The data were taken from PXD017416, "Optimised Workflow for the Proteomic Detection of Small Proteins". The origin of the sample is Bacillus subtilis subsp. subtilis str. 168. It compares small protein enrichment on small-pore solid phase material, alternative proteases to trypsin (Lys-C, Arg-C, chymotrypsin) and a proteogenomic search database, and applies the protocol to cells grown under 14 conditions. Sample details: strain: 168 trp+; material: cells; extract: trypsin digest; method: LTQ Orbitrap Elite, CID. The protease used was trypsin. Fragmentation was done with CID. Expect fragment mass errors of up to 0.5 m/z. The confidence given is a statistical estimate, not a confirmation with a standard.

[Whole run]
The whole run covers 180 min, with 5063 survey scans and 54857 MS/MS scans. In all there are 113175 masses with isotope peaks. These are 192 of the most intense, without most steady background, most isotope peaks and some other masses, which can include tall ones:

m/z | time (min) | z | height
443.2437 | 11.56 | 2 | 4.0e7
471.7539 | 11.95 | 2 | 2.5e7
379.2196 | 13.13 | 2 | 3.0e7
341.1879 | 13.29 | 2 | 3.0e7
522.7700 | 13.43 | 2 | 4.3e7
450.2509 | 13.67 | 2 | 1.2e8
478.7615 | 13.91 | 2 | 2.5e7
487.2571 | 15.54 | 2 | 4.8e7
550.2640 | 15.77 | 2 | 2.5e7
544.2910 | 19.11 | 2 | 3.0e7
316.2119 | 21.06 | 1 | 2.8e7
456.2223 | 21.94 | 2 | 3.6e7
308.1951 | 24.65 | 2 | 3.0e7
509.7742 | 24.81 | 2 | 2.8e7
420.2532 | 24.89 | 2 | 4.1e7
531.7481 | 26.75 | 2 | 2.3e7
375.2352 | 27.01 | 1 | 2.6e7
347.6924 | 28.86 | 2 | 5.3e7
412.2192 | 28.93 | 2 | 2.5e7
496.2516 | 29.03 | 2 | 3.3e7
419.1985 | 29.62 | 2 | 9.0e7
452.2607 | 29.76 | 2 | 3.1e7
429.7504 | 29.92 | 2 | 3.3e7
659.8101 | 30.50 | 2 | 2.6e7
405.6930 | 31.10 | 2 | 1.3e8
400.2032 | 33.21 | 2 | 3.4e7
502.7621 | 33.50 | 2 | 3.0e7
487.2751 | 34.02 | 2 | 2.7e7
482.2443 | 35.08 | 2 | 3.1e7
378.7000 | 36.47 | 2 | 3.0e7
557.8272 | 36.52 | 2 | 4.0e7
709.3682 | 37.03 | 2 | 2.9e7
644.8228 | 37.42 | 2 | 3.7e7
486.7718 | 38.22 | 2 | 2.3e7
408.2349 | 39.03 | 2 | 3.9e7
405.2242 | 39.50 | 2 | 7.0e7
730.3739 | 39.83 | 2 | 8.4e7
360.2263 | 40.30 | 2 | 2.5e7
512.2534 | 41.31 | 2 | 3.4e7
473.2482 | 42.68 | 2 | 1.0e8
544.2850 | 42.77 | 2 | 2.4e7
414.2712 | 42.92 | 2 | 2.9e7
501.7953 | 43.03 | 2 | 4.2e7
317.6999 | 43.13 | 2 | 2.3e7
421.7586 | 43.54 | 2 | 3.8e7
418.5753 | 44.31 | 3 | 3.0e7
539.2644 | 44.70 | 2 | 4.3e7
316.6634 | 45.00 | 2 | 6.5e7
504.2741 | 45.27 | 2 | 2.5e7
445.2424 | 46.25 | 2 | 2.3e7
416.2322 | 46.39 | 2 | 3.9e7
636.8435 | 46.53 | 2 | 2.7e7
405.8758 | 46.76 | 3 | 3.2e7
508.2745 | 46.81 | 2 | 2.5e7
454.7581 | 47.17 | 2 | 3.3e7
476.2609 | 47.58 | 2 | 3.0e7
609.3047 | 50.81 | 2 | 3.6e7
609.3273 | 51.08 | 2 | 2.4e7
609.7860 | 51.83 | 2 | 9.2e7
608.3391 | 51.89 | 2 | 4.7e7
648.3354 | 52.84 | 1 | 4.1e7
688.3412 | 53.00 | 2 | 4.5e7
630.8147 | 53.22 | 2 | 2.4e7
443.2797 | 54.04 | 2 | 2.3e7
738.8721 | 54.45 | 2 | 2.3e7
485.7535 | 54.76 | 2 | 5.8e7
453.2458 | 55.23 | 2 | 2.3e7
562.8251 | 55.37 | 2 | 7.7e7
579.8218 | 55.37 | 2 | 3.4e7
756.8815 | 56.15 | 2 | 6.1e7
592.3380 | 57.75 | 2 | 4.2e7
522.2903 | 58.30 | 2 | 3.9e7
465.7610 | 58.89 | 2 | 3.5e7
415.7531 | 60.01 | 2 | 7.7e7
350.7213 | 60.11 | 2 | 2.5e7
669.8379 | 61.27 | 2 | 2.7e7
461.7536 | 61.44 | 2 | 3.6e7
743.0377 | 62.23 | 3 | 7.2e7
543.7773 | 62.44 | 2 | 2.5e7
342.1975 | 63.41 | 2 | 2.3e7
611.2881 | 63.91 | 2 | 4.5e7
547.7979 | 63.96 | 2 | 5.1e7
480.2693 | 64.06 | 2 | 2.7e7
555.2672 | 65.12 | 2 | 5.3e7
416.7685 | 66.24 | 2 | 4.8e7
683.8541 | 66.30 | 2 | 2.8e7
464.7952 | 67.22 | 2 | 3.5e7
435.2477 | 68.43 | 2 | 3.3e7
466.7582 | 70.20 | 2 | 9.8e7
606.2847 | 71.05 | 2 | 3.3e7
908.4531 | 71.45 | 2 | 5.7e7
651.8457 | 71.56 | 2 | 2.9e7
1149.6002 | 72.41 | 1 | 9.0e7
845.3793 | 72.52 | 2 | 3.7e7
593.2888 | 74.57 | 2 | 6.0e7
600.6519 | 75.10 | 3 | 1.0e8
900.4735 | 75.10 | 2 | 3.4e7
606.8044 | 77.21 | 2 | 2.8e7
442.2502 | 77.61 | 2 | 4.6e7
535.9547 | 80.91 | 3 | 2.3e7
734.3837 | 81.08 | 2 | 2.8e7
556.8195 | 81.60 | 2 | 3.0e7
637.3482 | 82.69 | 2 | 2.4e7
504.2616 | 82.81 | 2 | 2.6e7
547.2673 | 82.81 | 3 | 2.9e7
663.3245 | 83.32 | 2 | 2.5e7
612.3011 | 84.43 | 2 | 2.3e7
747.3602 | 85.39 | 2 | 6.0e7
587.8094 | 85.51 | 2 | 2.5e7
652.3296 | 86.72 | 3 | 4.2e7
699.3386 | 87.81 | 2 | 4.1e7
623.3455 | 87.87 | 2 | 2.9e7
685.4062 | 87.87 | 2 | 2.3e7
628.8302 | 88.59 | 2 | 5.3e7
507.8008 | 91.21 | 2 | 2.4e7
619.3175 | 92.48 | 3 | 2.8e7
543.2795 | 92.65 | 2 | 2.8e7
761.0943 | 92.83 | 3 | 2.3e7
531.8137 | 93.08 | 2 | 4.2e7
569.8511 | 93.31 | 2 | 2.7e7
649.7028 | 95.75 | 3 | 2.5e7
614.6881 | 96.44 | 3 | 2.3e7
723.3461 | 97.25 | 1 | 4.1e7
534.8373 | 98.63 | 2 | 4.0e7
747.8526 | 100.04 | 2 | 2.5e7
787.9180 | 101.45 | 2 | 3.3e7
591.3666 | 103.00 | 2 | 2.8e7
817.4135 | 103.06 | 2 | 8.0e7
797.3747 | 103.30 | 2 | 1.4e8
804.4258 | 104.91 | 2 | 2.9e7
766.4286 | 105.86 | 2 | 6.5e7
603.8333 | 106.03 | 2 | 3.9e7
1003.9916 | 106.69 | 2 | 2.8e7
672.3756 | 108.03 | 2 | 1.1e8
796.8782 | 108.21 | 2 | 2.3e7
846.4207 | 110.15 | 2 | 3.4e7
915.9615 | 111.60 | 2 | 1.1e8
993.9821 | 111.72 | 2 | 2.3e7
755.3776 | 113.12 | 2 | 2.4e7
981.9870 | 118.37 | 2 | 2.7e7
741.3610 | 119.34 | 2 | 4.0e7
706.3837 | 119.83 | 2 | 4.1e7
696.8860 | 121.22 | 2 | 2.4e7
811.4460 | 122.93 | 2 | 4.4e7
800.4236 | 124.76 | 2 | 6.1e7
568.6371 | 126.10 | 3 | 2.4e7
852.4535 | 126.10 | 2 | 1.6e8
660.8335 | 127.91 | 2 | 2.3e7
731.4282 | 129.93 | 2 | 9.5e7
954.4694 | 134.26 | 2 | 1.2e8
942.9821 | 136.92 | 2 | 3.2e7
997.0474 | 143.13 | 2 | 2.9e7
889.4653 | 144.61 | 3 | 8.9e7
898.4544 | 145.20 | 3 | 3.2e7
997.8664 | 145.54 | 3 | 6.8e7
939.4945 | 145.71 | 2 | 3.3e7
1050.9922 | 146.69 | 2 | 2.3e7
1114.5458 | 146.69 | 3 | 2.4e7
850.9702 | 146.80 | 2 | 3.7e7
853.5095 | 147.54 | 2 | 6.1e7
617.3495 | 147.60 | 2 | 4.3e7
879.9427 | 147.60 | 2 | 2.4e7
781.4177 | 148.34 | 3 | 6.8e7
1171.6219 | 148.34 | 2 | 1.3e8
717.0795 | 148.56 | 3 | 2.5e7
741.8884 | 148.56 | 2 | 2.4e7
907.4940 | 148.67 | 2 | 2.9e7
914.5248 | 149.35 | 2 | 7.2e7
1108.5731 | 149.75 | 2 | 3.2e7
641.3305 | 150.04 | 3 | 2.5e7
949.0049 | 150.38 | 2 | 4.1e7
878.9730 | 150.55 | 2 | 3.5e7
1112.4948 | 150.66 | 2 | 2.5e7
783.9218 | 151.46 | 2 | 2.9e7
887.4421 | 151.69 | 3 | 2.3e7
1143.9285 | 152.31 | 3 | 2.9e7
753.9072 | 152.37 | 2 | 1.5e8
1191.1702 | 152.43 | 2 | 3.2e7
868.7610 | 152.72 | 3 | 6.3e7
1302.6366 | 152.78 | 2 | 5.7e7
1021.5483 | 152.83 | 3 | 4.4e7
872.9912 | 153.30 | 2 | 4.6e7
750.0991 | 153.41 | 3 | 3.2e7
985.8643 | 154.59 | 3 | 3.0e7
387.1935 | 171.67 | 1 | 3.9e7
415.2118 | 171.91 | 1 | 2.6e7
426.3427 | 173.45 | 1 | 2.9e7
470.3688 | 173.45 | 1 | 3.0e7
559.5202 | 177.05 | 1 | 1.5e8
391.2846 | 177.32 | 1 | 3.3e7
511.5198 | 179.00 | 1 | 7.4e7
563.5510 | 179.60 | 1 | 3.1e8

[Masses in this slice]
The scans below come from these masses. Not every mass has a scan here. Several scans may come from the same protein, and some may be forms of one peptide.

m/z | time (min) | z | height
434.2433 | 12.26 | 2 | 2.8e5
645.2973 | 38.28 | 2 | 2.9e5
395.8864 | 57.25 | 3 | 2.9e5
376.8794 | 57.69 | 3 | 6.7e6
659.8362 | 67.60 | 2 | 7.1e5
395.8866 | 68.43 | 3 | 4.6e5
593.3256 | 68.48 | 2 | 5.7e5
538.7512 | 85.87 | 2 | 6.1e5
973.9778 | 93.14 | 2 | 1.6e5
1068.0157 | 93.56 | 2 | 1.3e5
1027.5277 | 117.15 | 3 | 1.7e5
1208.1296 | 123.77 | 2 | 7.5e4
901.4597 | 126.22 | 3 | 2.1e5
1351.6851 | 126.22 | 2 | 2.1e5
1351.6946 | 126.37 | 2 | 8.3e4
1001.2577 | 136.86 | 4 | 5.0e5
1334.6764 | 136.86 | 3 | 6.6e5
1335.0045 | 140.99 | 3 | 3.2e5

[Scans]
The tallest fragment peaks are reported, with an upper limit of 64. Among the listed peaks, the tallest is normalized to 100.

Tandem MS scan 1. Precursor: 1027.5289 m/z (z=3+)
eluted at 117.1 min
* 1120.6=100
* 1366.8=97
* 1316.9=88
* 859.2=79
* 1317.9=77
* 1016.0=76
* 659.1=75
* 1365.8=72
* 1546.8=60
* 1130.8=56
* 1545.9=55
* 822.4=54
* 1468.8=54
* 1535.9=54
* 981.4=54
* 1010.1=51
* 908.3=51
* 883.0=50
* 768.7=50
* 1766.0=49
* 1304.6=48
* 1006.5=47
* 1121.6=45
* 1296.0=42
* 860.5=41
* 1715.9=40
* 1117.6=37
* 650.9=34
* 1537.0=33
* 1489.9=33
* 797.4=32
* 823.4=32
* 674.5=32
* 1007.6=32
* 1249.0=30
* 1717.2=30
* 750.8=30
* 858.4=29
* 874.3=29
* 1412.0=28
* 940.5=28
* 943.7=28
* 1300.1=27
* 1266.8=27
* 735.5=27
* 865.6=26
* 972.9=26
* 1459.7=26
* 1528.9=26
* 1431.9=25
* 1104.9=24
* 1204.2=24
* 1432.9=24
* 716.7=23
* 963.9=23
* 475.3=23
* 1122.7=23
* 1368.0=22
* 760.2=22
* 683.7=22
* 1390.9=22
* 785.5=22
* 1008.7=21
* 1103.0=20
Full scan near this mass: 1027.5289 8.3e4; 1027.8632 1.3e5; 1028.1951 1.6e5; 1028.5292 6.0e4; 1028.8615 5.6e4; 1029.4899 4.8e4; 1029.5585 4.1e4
Peak identities: 475.3 y8^2 | 1006.5 y9 +G | 1120.6 y10 +N | 1316.9 y12 +PV | 659.1 y12^2 | 1431.9 y13 +D | 1545.9 y15 +GG | 1715.9 y17 +GI | 858.4 y17^2 | 908.3 y18^2 +V | 943.7 y19^2 +A | 822.4 b8 | 1266.8 b13 | 1365.8 b14 +V | 683.7 b14^2 | 1535.9 b16 +GI | 768.7 b16^2 | 883.0 b19^2 +GGD | 981.4 b21^2 +PV | 1304.6 b27^2 | 1528.9 y15-17 | 874.3 b19-18^2 | 716.7 y13^2 or y6-18 | 823.4 b8 13C | 1121.6 y10 13C | 1317.9 y12 13C | 1432.9 y13 13C | 1537.0 b16 13C | 1546.8 y15 13C
Peptide call: HQLSEAGVGQSTAVGIGGDPVNGTNFIDVLK - 0.90
Protein: Succinate--CoA ligase [ADP-forming] subunit alpha (sucD, P80865)

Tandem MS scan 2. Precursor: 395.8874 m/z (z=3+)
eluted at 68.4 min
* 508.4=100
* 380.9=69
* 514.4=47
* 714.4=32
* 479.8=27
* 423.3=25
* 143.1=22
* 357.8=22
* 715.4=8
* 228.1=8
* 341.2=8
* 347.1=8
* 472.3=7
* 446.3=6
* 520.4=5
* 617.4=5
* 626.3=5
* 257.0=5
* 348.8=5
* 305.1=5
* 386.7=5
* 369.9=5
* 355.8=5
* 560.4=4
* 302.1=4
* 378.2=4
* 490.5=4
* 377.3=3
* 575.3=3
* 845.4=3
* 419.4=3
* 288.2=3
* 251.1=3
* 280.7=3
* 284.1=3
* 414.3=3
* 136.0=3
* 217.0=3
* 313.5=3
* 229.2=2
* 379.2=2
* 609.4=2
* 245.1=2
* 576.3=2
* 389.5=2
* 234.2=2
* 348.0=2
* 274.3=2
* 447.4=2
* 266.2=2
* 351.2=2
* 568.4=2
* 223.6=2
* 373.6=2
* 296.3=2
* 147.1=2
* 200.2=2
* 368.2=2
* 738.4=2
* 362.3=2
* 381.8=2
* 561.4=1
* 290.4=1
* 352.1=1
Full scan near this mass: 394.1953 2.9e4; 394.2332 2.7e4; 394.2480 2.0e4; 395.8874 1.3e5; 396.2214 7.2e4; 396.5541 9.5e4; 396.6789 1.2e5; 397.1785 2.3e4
Peak identities: 284.1 y2 +HK | 560.4 y4 +YI | 617.4 y5 +G | 714.4 y6 +P | 357.8 y6^2 | 845.4 y7 +M | 423.3 y7^2 | 479.8 y8^2 +I | 508.4 y9^2 +G | 228.1 b2 +(+57.02)-IG | 341.2 b3 +I | 472.3 b4 +M | 626.3 b6 +PG | 520.4 b9^2 +YIH | 143.1 a1 or y2^2 | 136.0 imm. Y | 561.4 y4 13C | 715.4 y6 13C
Peptide call: (+57.02)-IGIMPGYIHK - 0.85
Protein: Succinate--CoA ligase [ADP-forming] subunit alpha (sucD, P80865)

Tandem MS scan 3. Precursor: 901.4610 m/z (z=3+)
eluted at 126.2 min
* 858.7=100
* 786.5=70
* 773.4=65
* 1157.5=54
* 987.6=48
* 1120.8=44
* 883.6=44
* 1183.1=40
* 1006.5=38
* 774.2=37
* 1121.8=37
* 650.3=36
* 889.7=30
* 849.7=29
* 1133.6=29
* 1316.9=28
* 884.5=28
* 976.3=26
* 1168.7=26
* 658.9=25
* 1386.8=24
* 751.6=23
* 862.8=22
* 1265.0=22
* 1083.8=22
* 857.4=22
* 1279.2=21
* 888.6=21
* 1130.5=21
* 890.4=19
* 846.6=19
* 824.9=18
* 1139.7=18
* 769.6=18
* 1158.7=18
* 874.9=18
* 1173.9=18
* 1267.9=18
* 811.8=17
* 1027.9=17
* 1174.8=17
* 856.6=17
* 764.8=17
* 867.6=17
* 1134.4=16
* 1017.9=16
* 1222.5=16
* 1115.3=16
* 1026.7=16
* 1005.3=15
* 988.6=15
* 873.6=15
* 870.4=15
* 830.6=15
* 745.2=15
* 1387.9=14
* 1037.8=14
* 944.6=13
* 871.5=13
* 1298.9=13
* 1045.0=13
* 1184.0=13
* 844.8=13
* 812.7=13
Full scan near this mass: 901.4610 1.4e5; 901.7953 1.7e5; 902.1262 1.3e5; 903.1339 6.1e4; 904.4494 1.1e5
Against scan 1, the neutral mass is about 378.20 Da lighter. Recurring here: that scan's y9, y10, y12 and y17^2. Moved by the same mass, divided by the ion's charge: that scan's b13 to 888.6 (b10 here), b14 to 987.6 (b11 here), b16 to 1157.5 (b13 here), b27^2 to 1115.3 (b24^2 here).
Peak identities: 1006.5 y9 | 1120.8 y10 +N | 1316.9 y12 +PV | 745.2 y14^2 +GD | 773.4 y15^2 +G | 858.7 y17^2 +GI | 1037.8 y21^2 | 1130.5 y23^2 +GQ | 888.6 b10 | 987.6 b11 +V | 1157.5 b13 +GI | 1386.8 b16 +GGD | 1115.3 b24^2 | 1222.5 b26^2 +DV | 1298.9 y12-18 | 870.4 b10-18 | 1139.7 b13-18 | 988.6 b11 13C | 1121.8 y10 13C | 1158.7 b13 13C | 1387.9 b16 13C
Peptide call: SEAGVGQSTAVGIGGDPVNGTNFIDVLK - 0.90
Protein: Succinate--CoA ligase [ADP-forming] subunit alpha (sucD, P80865)

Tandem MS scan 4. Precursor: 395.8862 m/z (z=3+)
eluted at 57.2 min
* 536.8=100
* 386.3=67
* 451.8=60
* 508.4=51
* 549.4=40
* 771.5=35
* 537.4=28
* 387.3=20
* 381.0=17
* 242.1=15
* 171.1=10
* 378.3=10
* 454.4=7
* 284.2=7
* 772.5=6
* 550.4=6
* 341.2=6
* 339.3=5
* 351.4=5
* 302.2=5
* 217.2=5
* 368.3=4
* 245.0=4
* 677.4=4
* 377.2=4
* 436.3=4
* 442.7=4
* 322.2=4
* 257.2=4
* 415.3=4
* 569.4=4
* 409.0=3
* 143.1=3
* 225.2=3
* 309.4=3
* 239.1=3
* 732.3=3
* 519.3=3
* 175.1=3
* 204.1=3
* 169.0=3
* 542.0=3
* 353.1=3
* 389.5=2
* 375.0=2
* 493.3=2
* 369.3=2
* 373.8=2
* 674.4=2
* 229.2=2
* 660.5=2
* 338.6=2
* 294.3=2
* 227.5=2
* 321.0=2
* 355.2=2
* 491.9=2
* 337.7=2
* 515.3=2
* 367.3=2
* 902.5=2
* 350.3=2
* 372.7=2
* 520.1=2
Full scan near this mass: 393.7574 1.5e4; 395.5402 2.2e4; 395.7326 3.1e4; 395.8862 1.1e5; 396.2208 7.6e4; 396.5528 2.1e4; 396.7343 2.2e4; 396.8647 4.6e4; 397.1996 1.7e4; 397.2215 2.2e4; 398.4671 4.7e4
Peak identities: 341.2 y2 +H(+57.02)K | 454.4 y3 +I | 674.4 y5 +GY | 771.5 y6 +P | 386.3 y6^2 | 902.5 y7 +M | 451.8 y7^2 | 508.4 y8^2 +I | 536.8 y9^2 +G | 171.1 b2 +IG | 284.2 b3 +I | 415.3 b4 +M | 569.4 b6 +PG | 732.3 b7 +Y | 436.3 y3-18 | 772.5 y6 13C
Peptide call: IGIMPGYIH(+57.02)K - 0.70; IGIMPGYIHK(+57.02) - 0.05
The fragments leave the site open.
Protein: Succinate--CoA ligase [ADP-forming] subunit alpha (sucD, P80865), if the peptide is right

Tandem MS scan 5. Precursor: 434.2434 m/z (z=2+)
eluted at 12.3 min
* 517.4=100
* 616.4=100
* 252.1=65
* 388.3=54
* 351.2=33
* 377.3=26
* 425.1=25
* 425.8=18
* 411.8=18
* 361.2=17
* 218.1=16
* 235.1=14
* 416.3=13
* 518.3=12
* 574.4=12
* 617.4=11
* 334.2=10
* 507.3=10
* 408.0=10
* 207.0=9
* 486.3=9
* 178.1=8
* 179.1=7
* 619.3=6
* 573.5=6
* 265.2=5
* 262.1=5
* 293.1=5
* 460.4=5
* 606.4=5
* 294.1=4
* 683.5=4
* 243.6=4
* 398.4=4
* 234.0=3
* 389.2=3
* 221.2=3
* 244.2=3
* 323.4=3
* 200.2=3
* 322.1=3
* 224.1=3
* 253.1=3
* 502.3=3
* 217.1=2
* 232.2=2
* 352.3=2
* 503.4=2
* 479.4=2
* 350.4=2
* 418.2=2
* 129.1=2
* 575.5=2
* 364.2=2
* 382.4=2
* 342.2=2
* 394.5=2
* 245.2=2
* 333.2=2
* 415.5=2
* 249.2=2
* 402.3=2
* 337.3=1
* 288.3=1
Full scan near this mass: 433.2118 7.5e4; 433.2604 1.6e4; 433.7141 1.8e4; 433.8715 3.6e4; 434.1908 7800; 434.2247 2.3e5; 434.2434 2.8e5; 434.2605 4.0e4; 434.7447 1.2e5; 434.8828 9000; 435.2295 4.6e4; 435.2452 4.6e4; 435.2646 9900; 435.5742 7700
Peak identities: 262.1 y2 +SR | 361.2 y3 +V | 517.4 y5 +GV | 616.4 y6 +V | 377.3 y7^2 +H | 252.1 b2 +(+57.02)-GH | 351.2 b3 +V | 408.0 b4 +G | 507.3 b5 +V | 606.4 b6 +V | 244.2 y2-18 | 234.0 b2-18 | 224.1 a2 | 425.1 precursor-18^2 | 352.3 b3 13C | 518.3 y5 13C | 617.4 y6 13C
Peptide call: (+57.02)-GHVGVVSR - 0.75; GH(+57.02)VGVVSR - 0.10
The fragments leave the site open.
Protein: Succinate--CoA ligase [ADP-forming] subunit alpha (sucD, P80865)

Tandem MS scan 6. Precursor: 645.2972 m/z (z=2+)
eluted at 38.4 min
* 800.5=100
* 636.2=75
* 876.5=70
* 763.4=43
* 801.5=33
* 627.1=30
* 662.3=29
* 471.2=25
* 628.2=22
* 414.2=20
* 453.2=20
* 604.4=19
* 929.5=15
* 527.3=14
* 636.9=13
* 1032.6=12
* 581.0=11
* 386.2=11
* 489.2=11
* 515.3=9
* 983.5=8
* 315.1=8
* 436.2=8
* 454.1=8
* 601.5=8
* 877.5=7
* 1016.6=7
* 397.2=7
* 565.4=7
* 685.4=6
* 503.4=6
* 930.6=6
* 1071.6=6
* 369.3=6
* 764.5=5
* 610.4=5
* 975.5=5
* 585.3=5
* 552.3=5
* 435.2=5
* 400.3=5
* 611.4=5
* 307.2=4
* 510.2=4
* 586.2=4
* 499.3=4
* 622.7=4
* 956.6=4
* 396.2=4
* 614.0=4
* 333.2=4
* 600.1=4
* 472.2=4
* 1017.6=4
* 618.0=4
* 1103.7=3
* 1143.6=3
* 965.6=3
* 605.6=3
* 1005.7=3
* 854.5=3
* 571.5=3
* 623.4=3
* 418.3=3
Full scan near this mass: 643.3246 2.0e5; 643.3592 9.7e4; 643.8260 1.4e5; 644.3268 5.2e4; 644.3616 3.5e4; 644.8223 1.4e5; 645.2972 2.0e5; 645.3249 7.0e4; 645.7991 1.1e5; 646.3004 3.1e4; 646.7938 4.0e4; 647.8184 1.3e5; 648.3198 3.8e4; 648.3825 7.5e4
Peak identities: 307.2 y2 +C(+57.02)K | 436.2 y3 +E | 662.3 y5 +PE | 763.4 y6 +T | 876.5 y7 +I | 975.5 y8 +V | 1032.6 y9 +G | 315.1 b3 +C(+57.02)PG | 414.2 b4 +V | 527.3 b5 +I | 854.5 b8 +TPE | 983.5 b9 +E | 1143.6 b10 +C(+57.02) | 418.3 y3-18 | 396.2 b4-18 | 610.4 b6-18 | 386.2 a4 | 499.3 a5 | 636.2 precursor-18^2 | 764.5 y6 13C | 877.5 y7 13C
Peptide call: C(+57.02)PGVITPEEC(+57.02)K - 0.99
Protein: Succinate--CoA ligase [ADP-forming] subunit alpha (sucD, P80865)

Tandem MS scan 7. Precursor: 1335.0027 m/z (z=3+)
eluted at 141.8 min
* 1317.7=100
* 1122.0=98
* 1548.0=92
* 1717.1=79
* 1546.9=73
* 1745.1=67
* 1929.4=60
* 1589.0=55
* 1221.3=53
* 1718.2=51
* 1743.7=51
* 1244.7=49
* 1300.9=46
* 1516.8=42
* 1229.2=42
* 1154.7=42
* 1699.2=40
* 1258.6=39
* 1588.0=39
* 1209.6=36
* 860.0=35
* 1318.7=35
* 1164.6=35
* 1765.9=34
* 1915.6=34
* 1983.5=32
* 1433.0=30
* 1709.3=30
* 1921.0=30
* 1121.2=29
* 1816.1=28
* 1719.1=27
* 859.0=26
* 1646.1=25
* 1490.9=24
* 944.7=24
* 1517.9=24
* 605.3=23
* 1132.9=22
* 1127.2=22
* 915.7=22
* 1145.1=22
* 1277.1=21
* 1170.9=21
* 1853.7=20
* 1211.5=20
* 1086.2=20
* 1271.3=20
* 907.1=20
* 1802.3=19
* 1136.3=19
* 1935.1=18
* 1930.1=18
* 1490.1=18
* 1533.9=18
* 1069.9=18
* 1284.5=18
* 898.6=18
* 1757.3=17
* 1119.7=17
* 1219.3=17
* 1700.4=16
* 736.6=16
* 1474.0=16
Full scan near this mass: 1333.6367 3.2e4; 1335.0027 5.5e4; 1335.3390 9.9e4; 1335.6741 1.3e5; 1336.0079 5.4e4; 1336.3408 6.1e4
Peak identities: 1317.7 y12 | 1433.0 y13 +D | 1490.1 y14 +G | 1546.9 y15 +G | 1717.1 y17 +GI | 859.0 y17^2 | 1816.1 y18 +V | 1930.1 y38^2 | 1300.9 b12 | 1516.8 b14 +SE | 1588.0 b15 +A | 1229.2 b25^2 | 1709.3 b35^2 | 1929.4 b39^2 | 1318.7 y12 13C | 1517.9 b14 13C | 1718.2 y17 13C
Peptide call: SGTLTYEAVHQLSEAGVGQSTAVGIGGDPVN(+0.98)GTNFIDVLK - 0.70; SGTLTYEAVHQLSEAGVGQSTAVGIGGDPVNGTN(+0.98)FIDVLK - 0.10
The fragments leave the site open.
Protein: Succinate--CoA ligase [ADP-forming] subunit alpha (sucD, P80865)

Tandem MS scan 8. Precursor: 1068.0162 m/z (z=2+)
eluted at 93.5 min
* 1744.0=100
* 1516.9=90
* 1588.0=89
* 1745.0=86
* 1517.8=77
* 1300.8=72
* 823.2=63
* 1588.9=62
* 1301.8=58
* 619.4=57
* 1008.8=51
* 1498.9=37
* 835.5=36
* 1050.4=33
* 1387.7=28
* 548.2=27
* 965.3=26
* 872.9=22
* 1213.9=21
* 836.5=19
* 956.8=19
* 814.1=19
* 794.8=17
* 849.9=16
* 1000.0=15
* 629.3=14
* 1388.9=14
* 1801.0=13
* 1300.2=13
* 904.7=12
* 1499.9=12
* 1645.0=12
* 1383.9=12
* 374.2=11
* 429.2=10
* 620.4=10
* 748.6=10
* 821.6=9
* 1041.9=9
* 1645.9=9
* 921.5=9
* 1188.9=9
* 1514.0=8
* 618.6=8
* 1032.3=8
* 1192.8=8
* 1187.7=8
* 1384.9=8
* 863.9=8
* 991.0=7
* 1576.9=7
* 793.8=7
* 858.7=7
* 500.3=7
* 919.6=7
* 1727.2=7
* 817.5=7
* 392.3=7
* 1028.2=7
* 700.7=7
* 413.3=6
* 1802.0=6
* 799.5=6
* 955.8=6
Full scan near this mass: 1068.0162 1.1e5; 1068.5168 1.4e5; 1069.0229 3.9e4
Peak identities: 392.3 y4 | 548.2 y6 +GV | 619.4 y7 +A | 748.6 y8 +E | 835.5 y9 +S | 1213.9 y12 +HQL | 1383.9 y14 +AV | 1187.7 b11 | 1300.8 b12 +L | 1387.7 b13 +S | 1516.9 b14 +E | 1588.0 b15 +A | 794.8 b15^2 | 1645.0 b16 +G | 1744.0 b17 +V | 1801.0 b18 +G | 965.3 b19^2 +Q | 1008.8 b20^2 +S | 374.2 y4-18 | 817.5 y9-18 | 904.7 b9-18 | 1498.9 b14-18 | 1727.2 b17-17 | 823.2 b16^2 or b8 | 620.4 y7 13C | 836.5 y9 13C | 1301.8 b12 13C | 1384.9 y14 13C | 1388.9 b13 13C | 1517.8 b14 13C | 1588.9 b15 13C | 1645.9 b16 13C | 1745.0 b17 13C | 1802.0 b18 13C
Peptide call: SGTLTYEAVHQLSEAGVGQST - 0.99
Protein: Succinate--CoA ligase [ADP-forming] subunit alpha (sucD, P80865)

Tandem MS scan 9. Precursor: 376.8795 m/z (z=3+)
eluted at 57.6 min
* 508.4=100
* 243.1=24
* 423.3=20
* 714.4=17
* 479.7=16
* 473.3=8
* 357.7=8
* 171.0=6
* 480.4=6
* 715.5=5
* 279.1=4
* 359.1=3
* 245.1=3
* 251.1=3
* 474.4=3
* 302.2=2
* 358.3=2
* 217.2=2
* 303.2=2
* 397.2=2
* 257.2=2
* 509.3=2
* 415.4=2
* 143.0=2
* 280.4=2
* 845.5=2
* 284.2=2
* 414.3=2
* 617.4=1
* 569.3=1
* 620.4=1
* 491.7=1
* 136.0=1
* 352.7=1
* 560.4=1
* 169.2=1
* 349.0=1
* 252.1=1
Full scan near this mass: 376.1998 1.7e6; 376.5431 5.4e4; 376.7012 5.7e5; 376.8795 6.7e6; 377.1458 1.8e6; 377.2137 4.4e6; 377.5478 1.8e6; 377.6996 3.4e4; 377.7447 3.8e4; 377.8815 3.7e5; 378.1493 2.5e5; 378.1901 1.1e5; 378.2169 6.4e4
Relative to scan 2, the neutral mass is about 57.02 Da lighter. Shared peaks include scan 2's y6, y8^2 and y9^2. Shifted by that mass: scan 2's b2 to 171.0, b6 to 569.3.
Peak identities: 714.4 y6 | 479.7 y8^2 +IM | 508.4 y9^2 +G | 171.0 b2 +IG | 569.3 b6 | 423.3 y7^2 or b8^2 | 715.5 y6 13C
Peptide call: IGIMPGYIHK - 0.99
Protein: Succinate--CoA ligase [ADP-forming] subunit alpha (sucD, P80865)

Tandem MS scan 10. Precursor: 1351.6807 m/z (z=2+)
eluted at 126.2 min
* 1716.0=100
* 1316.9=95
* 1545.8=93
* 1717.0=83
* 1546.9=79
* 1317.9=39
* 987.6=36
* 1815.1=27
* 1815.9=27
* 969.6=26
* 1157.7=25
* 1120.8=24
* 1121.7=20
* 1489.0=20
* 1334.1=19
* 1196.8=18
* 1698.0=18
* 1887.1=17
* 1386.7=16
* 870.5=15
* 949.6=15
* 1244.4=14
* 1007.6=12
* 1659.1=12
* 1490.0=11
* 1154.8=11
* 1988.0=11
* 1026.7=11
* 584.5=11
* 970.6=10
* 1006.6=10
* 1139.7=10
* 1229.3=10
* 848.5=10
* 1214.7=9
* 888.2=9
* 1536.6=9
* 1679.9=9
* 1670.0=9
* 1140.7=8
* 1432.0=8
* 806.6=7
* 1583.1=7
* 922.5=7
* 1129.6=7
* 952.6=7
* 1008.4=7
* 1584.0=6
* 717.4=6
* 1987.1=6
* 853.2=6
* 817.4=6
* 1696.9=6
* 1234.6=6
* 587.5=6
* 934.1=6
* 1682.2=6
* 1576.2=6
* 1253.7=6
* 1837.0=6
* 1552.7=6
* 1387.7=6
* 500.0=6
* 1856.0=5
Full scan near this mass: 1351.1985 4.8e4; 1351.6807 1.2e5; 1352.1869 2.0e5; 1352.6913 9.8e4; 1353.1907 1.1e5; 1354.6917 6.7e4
The same neutral mass as scan 3, in a different charge state and at about the same time. The peaks in common include scan 3's b11, b13, b16, y9, y10 and y12.
Peak identities: 587.5 y5 | 848.5 y7 +NF | 949.6 y8 +T | 1006.6 y9 +G | 1120.8 y10 +N | 1316.9 y12 +PV | 1432.0 y13 +D | 1489.0 y14 +G | 1545.8 y15 +G | 1659.1 y16 +I | 1716.0 y17 +G | 1815.1 y18 +V | 1987.1 y20 +TA | 817.4 b9 | 987.6 b11 +AV | 1157.7 b13 +GI | 1214.7 b14 +G | 1386.7 b16 +GD | 1583.1 b18 +PV | 1696.9 b19 +N | 717.4 y6-17 | 1698.0 y17-18 | 870.5 b10-18 | 969.6 b11-18 | 1026.7 b12-18 | 1139.7 b13-18 | 1196.8 b14-18 | 1253.7 b15-18 | 1679.9 b19-17 | 1837.0 b21-18 | 1129.6 a13 | 1121.7 y10 13C | 1317.9 y12 13C | 1387.7 b16 13C | 1490.0 y14 13C | 1546.9 y15 13C | 1584.0 b18 13C | 1717.0 y17 13C | 1815.9 y18 13C
Peptide call: SEAGVGQSTAVGIGGDPVNGTNFIDVLK - 0.99
Protein: Succinate--CoA ligase [ADP-forming] subunit alpha (sucD, P80865)

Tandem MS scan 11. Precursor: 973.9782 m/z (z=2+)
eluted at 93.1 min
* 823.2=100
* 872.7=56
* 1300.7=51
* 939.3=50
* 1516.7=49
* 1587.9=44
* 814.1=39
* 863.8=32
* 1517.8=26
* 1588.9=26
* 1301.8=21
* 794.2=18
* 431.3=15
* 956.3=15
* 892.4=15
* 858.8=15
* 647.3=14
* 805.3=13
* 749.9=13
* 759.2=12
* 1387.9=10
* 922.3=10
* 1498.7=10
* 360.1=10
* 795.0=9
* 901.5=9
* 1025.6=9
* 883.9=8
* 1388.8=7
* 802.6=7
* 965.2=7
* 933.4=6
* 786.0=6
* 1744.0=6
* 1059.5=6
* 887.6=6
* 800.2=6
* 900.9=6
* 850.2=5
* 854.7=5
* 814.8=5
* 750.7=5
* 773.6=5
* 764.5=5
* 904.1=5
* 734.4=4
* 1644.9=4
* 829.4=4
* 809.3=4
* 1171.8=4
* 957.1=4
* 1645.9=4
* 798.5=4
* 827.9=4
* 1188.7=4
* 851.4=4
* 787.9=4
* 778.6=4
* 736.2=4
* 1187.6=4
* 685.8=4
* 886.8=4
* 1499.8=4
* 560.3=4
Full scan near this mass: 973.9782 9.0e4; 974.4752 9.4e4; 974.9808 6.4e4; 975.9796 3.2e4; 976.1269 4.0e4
Against scan 8, this peptide measures about 188.08 Da lighter. Recurring here: that scan's b11, b12, b13, b14, b15, b16 and b17. Moved by the same mass: that scan's y6 to 360.1 (y4 here), y7 to 431.3 (y5 here), y8 to 560.3 (y6 here), y9 to 647.3 (y7 here), y12 to 1025.6 (y10 here).
Peak identities: 360.1 y4 | 431.3 y5 +A | 560.3 y6 +E | 647.3 y7 +S | 1025.6 y10 +HQL | 851.4 y16^2 | 922.3 b9 | 1059.5 b10 +H | 1187.6 b11 +Q | 1300.7 b12 +L | 1387.9 b13 +S | 1516.7 b14 +E | 759.2 b14^2 | 1587.9 b15 +A | 1644.9 b16 +G | 1744.0 b17 +V | 872.7 b17^2 | 734.4 b7-18 | 805.3 b8-18 | 1498.7 b14-18 | 749.9 b14-18^2 | 814.1 b16-18^2 | 823.2 b8 or b16^2 | 965.2 precursor-18^2 | 1301.8 b12 13C | 1388.8 b13 13C | 1517.8 b14 13C | 1645.9 b16 13C
Peptide call: SGTLTYEAVHQLSEAGVGQ - 0.99
Protein: Succinate--CoA ligase [ADP-forming] subunit alpha (sucD, P80865)

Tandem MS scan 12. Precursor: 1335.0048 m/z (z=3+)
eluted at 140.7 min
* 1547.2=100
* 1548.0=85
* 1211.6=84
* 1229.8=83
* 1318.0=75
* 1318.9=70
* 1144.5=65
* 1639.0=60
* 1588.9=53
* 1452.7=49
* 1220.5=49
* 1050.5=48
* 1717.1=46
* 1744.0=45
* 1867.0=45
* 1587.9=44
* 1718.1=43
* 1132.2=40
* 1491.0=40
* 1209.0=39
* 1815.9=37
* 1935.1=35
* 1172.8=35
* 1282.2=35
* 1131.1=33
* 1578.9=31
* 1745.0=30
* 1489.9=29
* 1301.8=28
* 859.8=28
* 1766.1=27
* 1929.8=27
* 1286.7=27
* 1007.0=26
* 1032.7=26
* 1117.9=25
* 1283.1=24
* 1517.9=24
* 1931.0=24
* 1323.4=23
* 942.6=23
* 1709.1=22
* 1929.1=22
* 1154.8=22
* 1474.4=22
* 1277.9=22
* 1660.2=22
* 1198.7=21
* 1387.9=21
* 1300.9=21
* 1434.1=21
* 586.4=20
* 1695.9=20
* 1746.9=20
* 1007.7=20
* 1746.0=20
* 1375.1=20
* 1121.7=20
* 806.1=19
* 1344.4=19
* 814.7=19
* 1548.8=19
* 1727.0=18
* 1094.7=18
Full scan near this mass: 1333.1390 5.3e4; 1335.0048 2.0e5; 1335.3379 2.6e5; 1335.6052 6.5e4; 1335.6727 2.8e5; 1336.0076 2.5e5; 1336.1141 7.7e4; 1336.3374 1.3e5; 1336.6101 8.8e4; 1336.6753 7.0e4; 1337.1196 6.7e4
Against scan 8, this peptide measures about 1867.97 Da heavier. Recurring here: scan 8's b13, b15 and b17.
Peak identities: 1121.7 y10 | 1318.0 y12 +PV | 1489.9 y14 +GD | 1547.2 y15 +G | 1660.2 y16 +I | 1717.1 y17 +G | 1815.9 y18 +V | 1209.0 y25^2 | 1387.9 b13 | 1587.9 b15 +EA | 1744.0 b17 +GV | 1094.7 b22^2 | 1144.5 b23^2 +V | 1172.8 b24^2 +G | 1709.1 b35^2 | 1727.0 b17-17 | 1220.5 y11 or b25-18^2 | 1300.9 b12 or y12-17 | 1929.1 b19 or b39^2 | 1318.9 y12 13C | 1548.0 y15 13C | 1588.9 b15 13C | 1718.1 y17 13C | 1745.0 b17 13C
Peptide call: SGTLTYEAVHQLSEAGVGQSTAVGIGGDPVN(+0.98)GTNFIDVLK - 0.60; SGTLTYEAVHQLSEAGVGQSTAVGIGGDPVNGTN(+0.98)FIDVLK - 0.25
The fragments leave the site open.
Protein: Succinate--CoA ligase [ADP-forming] subunit alpha (sucD, P80865)

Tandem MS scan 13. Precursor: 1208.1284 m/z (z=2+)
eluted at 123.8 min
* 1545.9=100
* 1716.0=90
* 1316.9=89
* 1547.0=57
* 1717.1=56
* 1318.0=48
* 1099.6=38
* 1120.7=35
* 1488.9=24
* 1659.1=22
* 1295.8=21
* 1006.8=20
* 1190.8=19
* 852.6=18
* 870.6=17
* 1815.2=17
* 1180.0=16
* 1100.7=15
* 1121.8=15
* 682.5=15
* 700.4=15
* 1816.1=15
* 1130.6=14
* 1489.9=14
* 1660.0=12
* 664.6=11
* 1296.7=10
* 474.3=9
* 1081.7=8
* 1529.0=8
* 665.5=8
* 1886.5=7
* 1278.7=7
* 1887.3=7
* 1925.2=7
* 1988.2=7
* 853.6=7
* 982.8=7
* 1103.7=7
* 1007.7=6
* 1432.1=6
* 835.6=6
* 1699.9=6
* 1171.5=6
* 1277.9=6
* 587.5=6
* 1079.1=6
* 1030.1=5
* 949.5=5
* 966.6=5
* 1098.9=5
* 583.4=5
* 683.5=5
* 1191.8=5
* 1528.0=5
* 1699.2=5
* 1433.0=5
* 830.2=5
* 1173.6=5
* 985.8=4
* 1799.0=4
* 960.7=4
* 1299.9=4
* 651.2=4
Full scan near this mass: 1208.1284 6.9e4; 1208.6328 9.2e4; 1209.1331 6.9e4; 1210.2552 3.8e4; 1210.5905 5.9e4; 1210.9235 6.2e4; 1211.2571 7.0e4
Relative to scan 10, this peptide measures about 287.10 Da lighter. Recurring here: that scan's y9, y10, y12, y14, y15, y16, y17 and y18. Moved by the same mass: that scan's b11 to 700.4 (b8 here), b13 to 870.6 (b10 here), b16 to 1099.6 (b13 here), b18 to 1295.8 (b15 here).
Peak identities: 474.3 y4 | 587.5 y5 +I | 949.5 y8 +TNF | 1006.8 y9 +G | 1120.7 y10 +N | 1316.9 y12 +PV | 1488.9 y14 +GD | 1545.9 y15 +G | 1659.1 y16 +I | 830.2 y16^2 | 1716.0 y17 +G | 1815.2 y18 +V | 1130.6 y23^2 | 1180.0 y24^2 +V | 700.4 b8 | 870.6 b10 +GI | 1099.6 b13 +GGD | 1295.8 b15 +PV | 1103.7 y10-17 | 1299.9 y12-17 | 1528.0 y15-18 | 1529.0 y15-17 | 583.4 b7-18 | 682.5 b8-18 | 852.6 b10-18 | 966.6 b12-18 | 1081.7 b13-18 | 1277.9 b15-18 | 1278.7 b15-17 | 1925.2 b21-17 | 1007.7 y9 13C | 1100.7 b13 13C | 1121.8 y10 13C | 1296.7 b15 13C | 1318.0 y12 13C | 1489.9 y14 13C | 1547.0 y15 13C | 1660.0 y16 13C | 1717.1 y17 13C | 1816.1 y18 13C
Peptide call: GVGQSTAVGIGGDPVNGTNFIDVLK - 0.99
Protein: Succinate--CoA ligase [ADP-forming] subunit alpha (sucD, P80865)

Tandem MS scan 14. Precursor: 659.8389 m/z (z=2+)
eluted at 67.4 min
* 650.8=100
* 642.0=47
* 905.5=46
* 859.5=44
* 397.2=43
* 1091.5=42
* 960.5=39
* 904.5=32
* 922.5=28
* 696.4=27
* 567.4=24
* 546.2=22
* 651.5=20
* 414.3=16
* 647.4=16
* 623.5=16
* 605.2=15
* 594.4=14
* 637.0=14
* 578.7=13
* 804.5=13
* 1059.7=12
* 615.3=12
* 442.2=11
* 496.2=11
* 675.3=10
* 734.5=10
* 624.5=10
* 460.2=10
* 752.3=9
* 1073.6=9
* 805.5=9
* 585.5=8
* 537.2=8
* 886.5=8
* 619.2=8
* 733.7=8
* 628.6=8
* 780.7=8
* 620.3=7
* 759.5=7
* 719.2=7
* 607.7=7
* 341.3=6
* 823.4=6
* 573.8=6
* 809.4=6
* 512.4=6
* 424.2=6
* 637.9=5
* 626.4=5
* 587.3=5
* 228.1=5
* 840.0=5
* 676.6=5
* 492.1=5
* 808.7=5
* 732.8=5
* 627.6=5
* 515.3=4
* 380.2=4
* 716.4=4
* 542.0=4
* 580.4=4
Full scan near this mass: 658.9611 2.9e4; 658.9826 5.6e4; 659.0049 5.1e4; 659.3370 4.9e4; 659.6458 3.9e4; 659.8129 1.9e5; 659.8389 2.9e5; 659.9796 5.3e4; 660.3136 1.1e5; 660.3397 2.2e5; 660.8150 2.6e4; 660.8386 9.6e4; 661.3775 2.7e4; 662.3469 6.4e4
Against scan 11, the neutral mass is about 628.28 Da lighter. The peaks in common include scan 11's b9 and b10. Moved by the same mass: that scan's y10 to 397.2 (y3 here).
Peak identities: 397.2 y3 +HQL | 496.2 y4 +V | 567.4 y5 +A | 696.4 y6 +E | 859.5 y7 +Y | 960.5 y8 +T | 1073.6 y9 +L | 460.2 b5 | 623.5 b6 +Y | 752.3 b7 +E | 823.4 b8 +A | 922.5 b9 +V | 1059.7 b10 +H | 594.4 b11^2 +Q | 380.2 y3-17 | 228.1 b3-18 | 341.3 b4-18 | 442.2 b5-18 | 605.2 b6-18 | 734.5 b7-18 | 904.5 b9-18 | 650.8 precursor-18^2
Peptide call: SGTLTYEAVHQL - 0.99
Protein: Succinate--CoA ligase [ADP-forming] subunit alpha (sucD, P80865)

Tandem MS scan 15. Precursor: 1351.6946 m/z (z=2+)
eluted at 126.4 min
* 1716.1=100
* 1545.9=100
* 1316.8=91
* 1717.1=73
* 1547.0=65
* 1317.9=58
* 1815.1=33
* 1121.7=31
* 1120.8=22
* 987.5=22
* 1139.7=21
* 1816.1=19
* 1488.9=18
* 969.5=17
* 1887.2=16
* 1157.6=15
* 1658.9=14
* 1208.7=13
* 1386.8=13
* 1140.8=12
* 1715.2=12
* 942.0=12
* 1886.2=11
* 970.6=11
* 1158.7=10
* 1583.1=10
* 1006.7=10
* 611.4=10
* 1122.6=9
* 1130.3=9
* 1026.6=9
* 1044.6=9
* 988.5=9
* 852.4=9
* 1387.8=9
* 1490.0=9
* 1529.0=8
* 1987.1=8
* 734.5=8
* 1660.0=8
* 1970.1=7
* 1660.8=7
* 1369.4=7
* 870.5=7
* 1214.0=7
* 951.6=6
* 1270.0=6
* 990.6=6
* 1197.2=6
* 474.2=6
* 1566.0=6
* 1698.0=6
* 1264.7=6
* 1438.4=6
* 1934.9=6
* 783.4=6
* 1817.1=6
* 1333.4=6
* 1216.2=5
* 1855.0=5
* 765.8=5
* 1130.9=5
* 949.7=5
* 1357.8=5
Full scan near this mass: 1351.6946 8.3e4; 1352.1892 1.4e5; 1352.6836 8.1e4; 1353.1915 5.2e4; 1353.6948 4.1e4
The same neutral mass as scan 3, at another charge and at about the same time. Shared peaks include scan 3's b11, b13, b16, y9, y10, y12 and y23^2.
Peak identities: 474.2 y4 | 734.5 y6 +FI | 949.7 y8 +TN | 1006.7 y9 +G | 1120.8 y10 +N | 1316.8 y12 +PV | 1488.9 y14 +GD | 1545.9 y15 +G | 1658.9 y16 +I | 1716.1 y17 +G | 1815.1 y18 +V | 1886.2 y19 +A | 1987.1 y20 +T | 1130.3 y23^2 +GQS | 987.5 b11 | 1044.6 b12 +G | 1157.6 b13 +I | 1386.8 b16 +GGD | 1583.1 b18 +PV | 1855.0 b21 +NGT | 1698.0 y17-18 | 1970.1 y20-17 | 611.4 b7-18 | 870.5 b10-18 | 969.5 b11-18 | 1026.6 b12-18 | 1139.7 b13-18 | 1566.0 b18-17 | 988.5 b11 13C | 1158.7 b13 13C | 1317.9 y12 13C | 1387.8 b16 13C | 1490.0 y14 13C | 1547.0 y15 13C | 1660.0 y16 13C | 1717.1 y17 13C | 1816.1 y18 13C
Peptide call: SEAGVGQSTAVGIGGDPVNGTNFIDVLK - 0.90
Protein: Succinate--CoA ligase [ADP-forming] subunit alpha (sucD, P80865)

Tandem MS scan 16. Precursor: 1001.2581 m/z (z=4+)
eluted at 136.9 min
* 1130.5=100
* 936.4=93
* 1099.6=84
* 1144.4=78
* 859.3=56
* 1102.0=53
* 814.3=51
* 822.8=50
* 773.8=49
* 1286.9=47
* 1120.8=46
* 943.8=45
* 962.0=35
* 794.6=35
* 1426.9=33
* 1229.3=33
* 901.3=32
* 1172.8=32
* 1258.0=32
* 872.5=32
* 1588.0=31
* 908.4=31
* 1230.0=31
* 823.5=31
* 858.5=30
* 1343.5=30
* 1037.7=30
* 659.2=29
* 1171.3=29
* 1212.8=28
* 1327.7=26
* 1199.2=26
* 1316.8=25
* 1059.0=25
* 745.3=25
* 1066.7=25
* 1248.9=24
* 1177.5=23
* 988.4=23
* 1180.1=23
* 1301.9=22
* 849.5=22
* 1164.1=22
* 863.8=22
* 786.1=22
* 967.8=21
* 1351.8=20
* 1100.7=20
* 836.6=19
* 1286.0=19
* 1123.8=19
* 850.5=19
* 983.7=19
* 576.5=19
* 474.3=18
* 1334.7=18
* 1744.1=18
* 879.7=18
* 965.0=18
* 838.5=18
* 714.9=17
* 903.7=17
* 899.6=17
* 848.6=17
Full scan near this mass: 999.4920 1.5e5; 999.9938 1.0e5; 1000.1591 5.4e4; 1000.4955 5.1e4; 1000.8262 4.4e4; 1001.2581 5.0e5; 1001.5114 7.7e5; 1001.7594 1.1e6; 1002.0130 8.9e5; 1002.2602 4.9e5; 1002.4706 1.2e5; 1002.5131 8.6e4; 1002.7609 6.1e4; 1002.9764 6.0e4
Compared with scan 1, this peptide measures about 921.44 Da heavier. Recurring here: scan 1's y10, y12, y12^2, y18^2 and y19^2. Shifted by that mass, divided by the ion's charge: that scan's b8 to 1744.1 (b17 here), b14^2 to 1144.4 (b23^2 here), b16^2 to 1229.3 (b25^2 here).
Peak identities: 474.3 y4 | 848.6 y7 +NFI | 1120.8 y10 +NGT | 1316.8 y12 +PV | 659.2 y12^2 | 745.3 y14^2 +GD | 773.8 y15^2 +G | 908.4 y18^2 +VGI | 943.8 y19^2 +A | 1037.7 y21^2 +ST | 1102.0 y22^2 +Q | 1130.5 y23^2 +G | 1351.8 y28^2 | 823.5 b8 | 1588.0 b15 | 794.6 b15^2 | 1744.1 b17 +GV | 872.5 b17^2 | 901.3 b18^2 +G | 965.0 b19^2 +Q | 1059.0 b21^2 +ST | 1144.4 b23^2 +AV | 1172.8 b24^2 +G | 1229.3 b25^2 +I | 1258.0 b26^2 +G | 1248.9 b26-18^2 | 1334.7 b28-18^2
Peptide call: SGTLTYEAVHQLSEAGVGQSTAVGIGGDPVNGTNFIDVLK - 0.99
Protein: Succinate--CoA ligase [ADP-forming] subunit alpha (sucD, P80865)

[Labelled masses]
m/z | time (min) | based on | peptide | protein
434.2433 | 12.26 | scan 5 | (+57.02)-GHVGVVSR (site uncertain) | sucD
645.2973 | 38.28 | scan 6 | C(+57.02)PGVITPEEC(+57.02)K | sucD
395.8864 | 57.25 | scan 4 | IGIMPGYIH(+57.02)K (uncertain) | sucD, if the peptide is right
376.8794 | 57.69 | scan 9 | IGIMPGYIHK | sucD
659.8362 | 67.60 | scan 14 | SGTLTYEAVHQL | sucD
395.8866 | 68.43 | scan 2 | (+57.02)-IGIMPGYIHK | sucD
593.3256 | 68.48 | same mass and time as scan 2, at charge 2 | (+57.02)-IGIMPGYIHK | sucD
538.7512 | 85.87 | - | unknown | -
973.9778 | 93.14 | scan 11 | SGTLTYEAVHQLSEAGVGQ | sucD
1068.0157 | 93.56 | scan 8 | SGTLTYEAVHQLSEAGVGQST | sucD
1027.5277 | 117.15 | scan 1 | HQLSEAGVGQSTAVGIGGDPVNGTNFIDVLK | sucD
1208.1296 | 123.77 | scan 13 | GVGQSTAVGIGGDPVNGTNFIDVLK | sucD
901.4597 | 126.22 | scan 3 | SEAGVGQSTAVGIGGDPVNGTNFIDVLK | sucD
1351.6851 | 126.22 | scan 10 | SEAGVGQSTAVGIGGDPVNGTNFIDVLK | sucD
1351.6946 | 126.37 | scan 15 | SEAGVGQSTAVGIGGDPVNGTNFIDVLK | sucD
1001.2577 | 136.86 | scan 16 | SGTLTYEAVHQLSEAGVGQSTAVGIGGDPVNGTNFIDVLK | sucD
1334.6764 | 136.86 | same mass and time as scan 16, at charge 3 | SGTLTYEAVHQLSEAGVGQSTAVGIGGDPVNGTNFIDVLK | sucD
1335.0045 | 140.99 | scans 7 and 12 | SGTLTYEAVHQLSEAGVGQSTAVGIGGDPVN(+0.98)GTNFIDVLK (site uncertain) | sucD

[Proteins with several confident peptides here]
- Scans 1, 2, 3, 5, 6, 7, 8, 9, 10, 11, 12, 13, 14, 15 and 16: 10 peptides of Succinate--CoA ligase [ADP-forming] subunit alpha (sucD, P80865). These scans cover residues 124-144 and 146-193 of its 300 residues. Scan 4 may belong here too.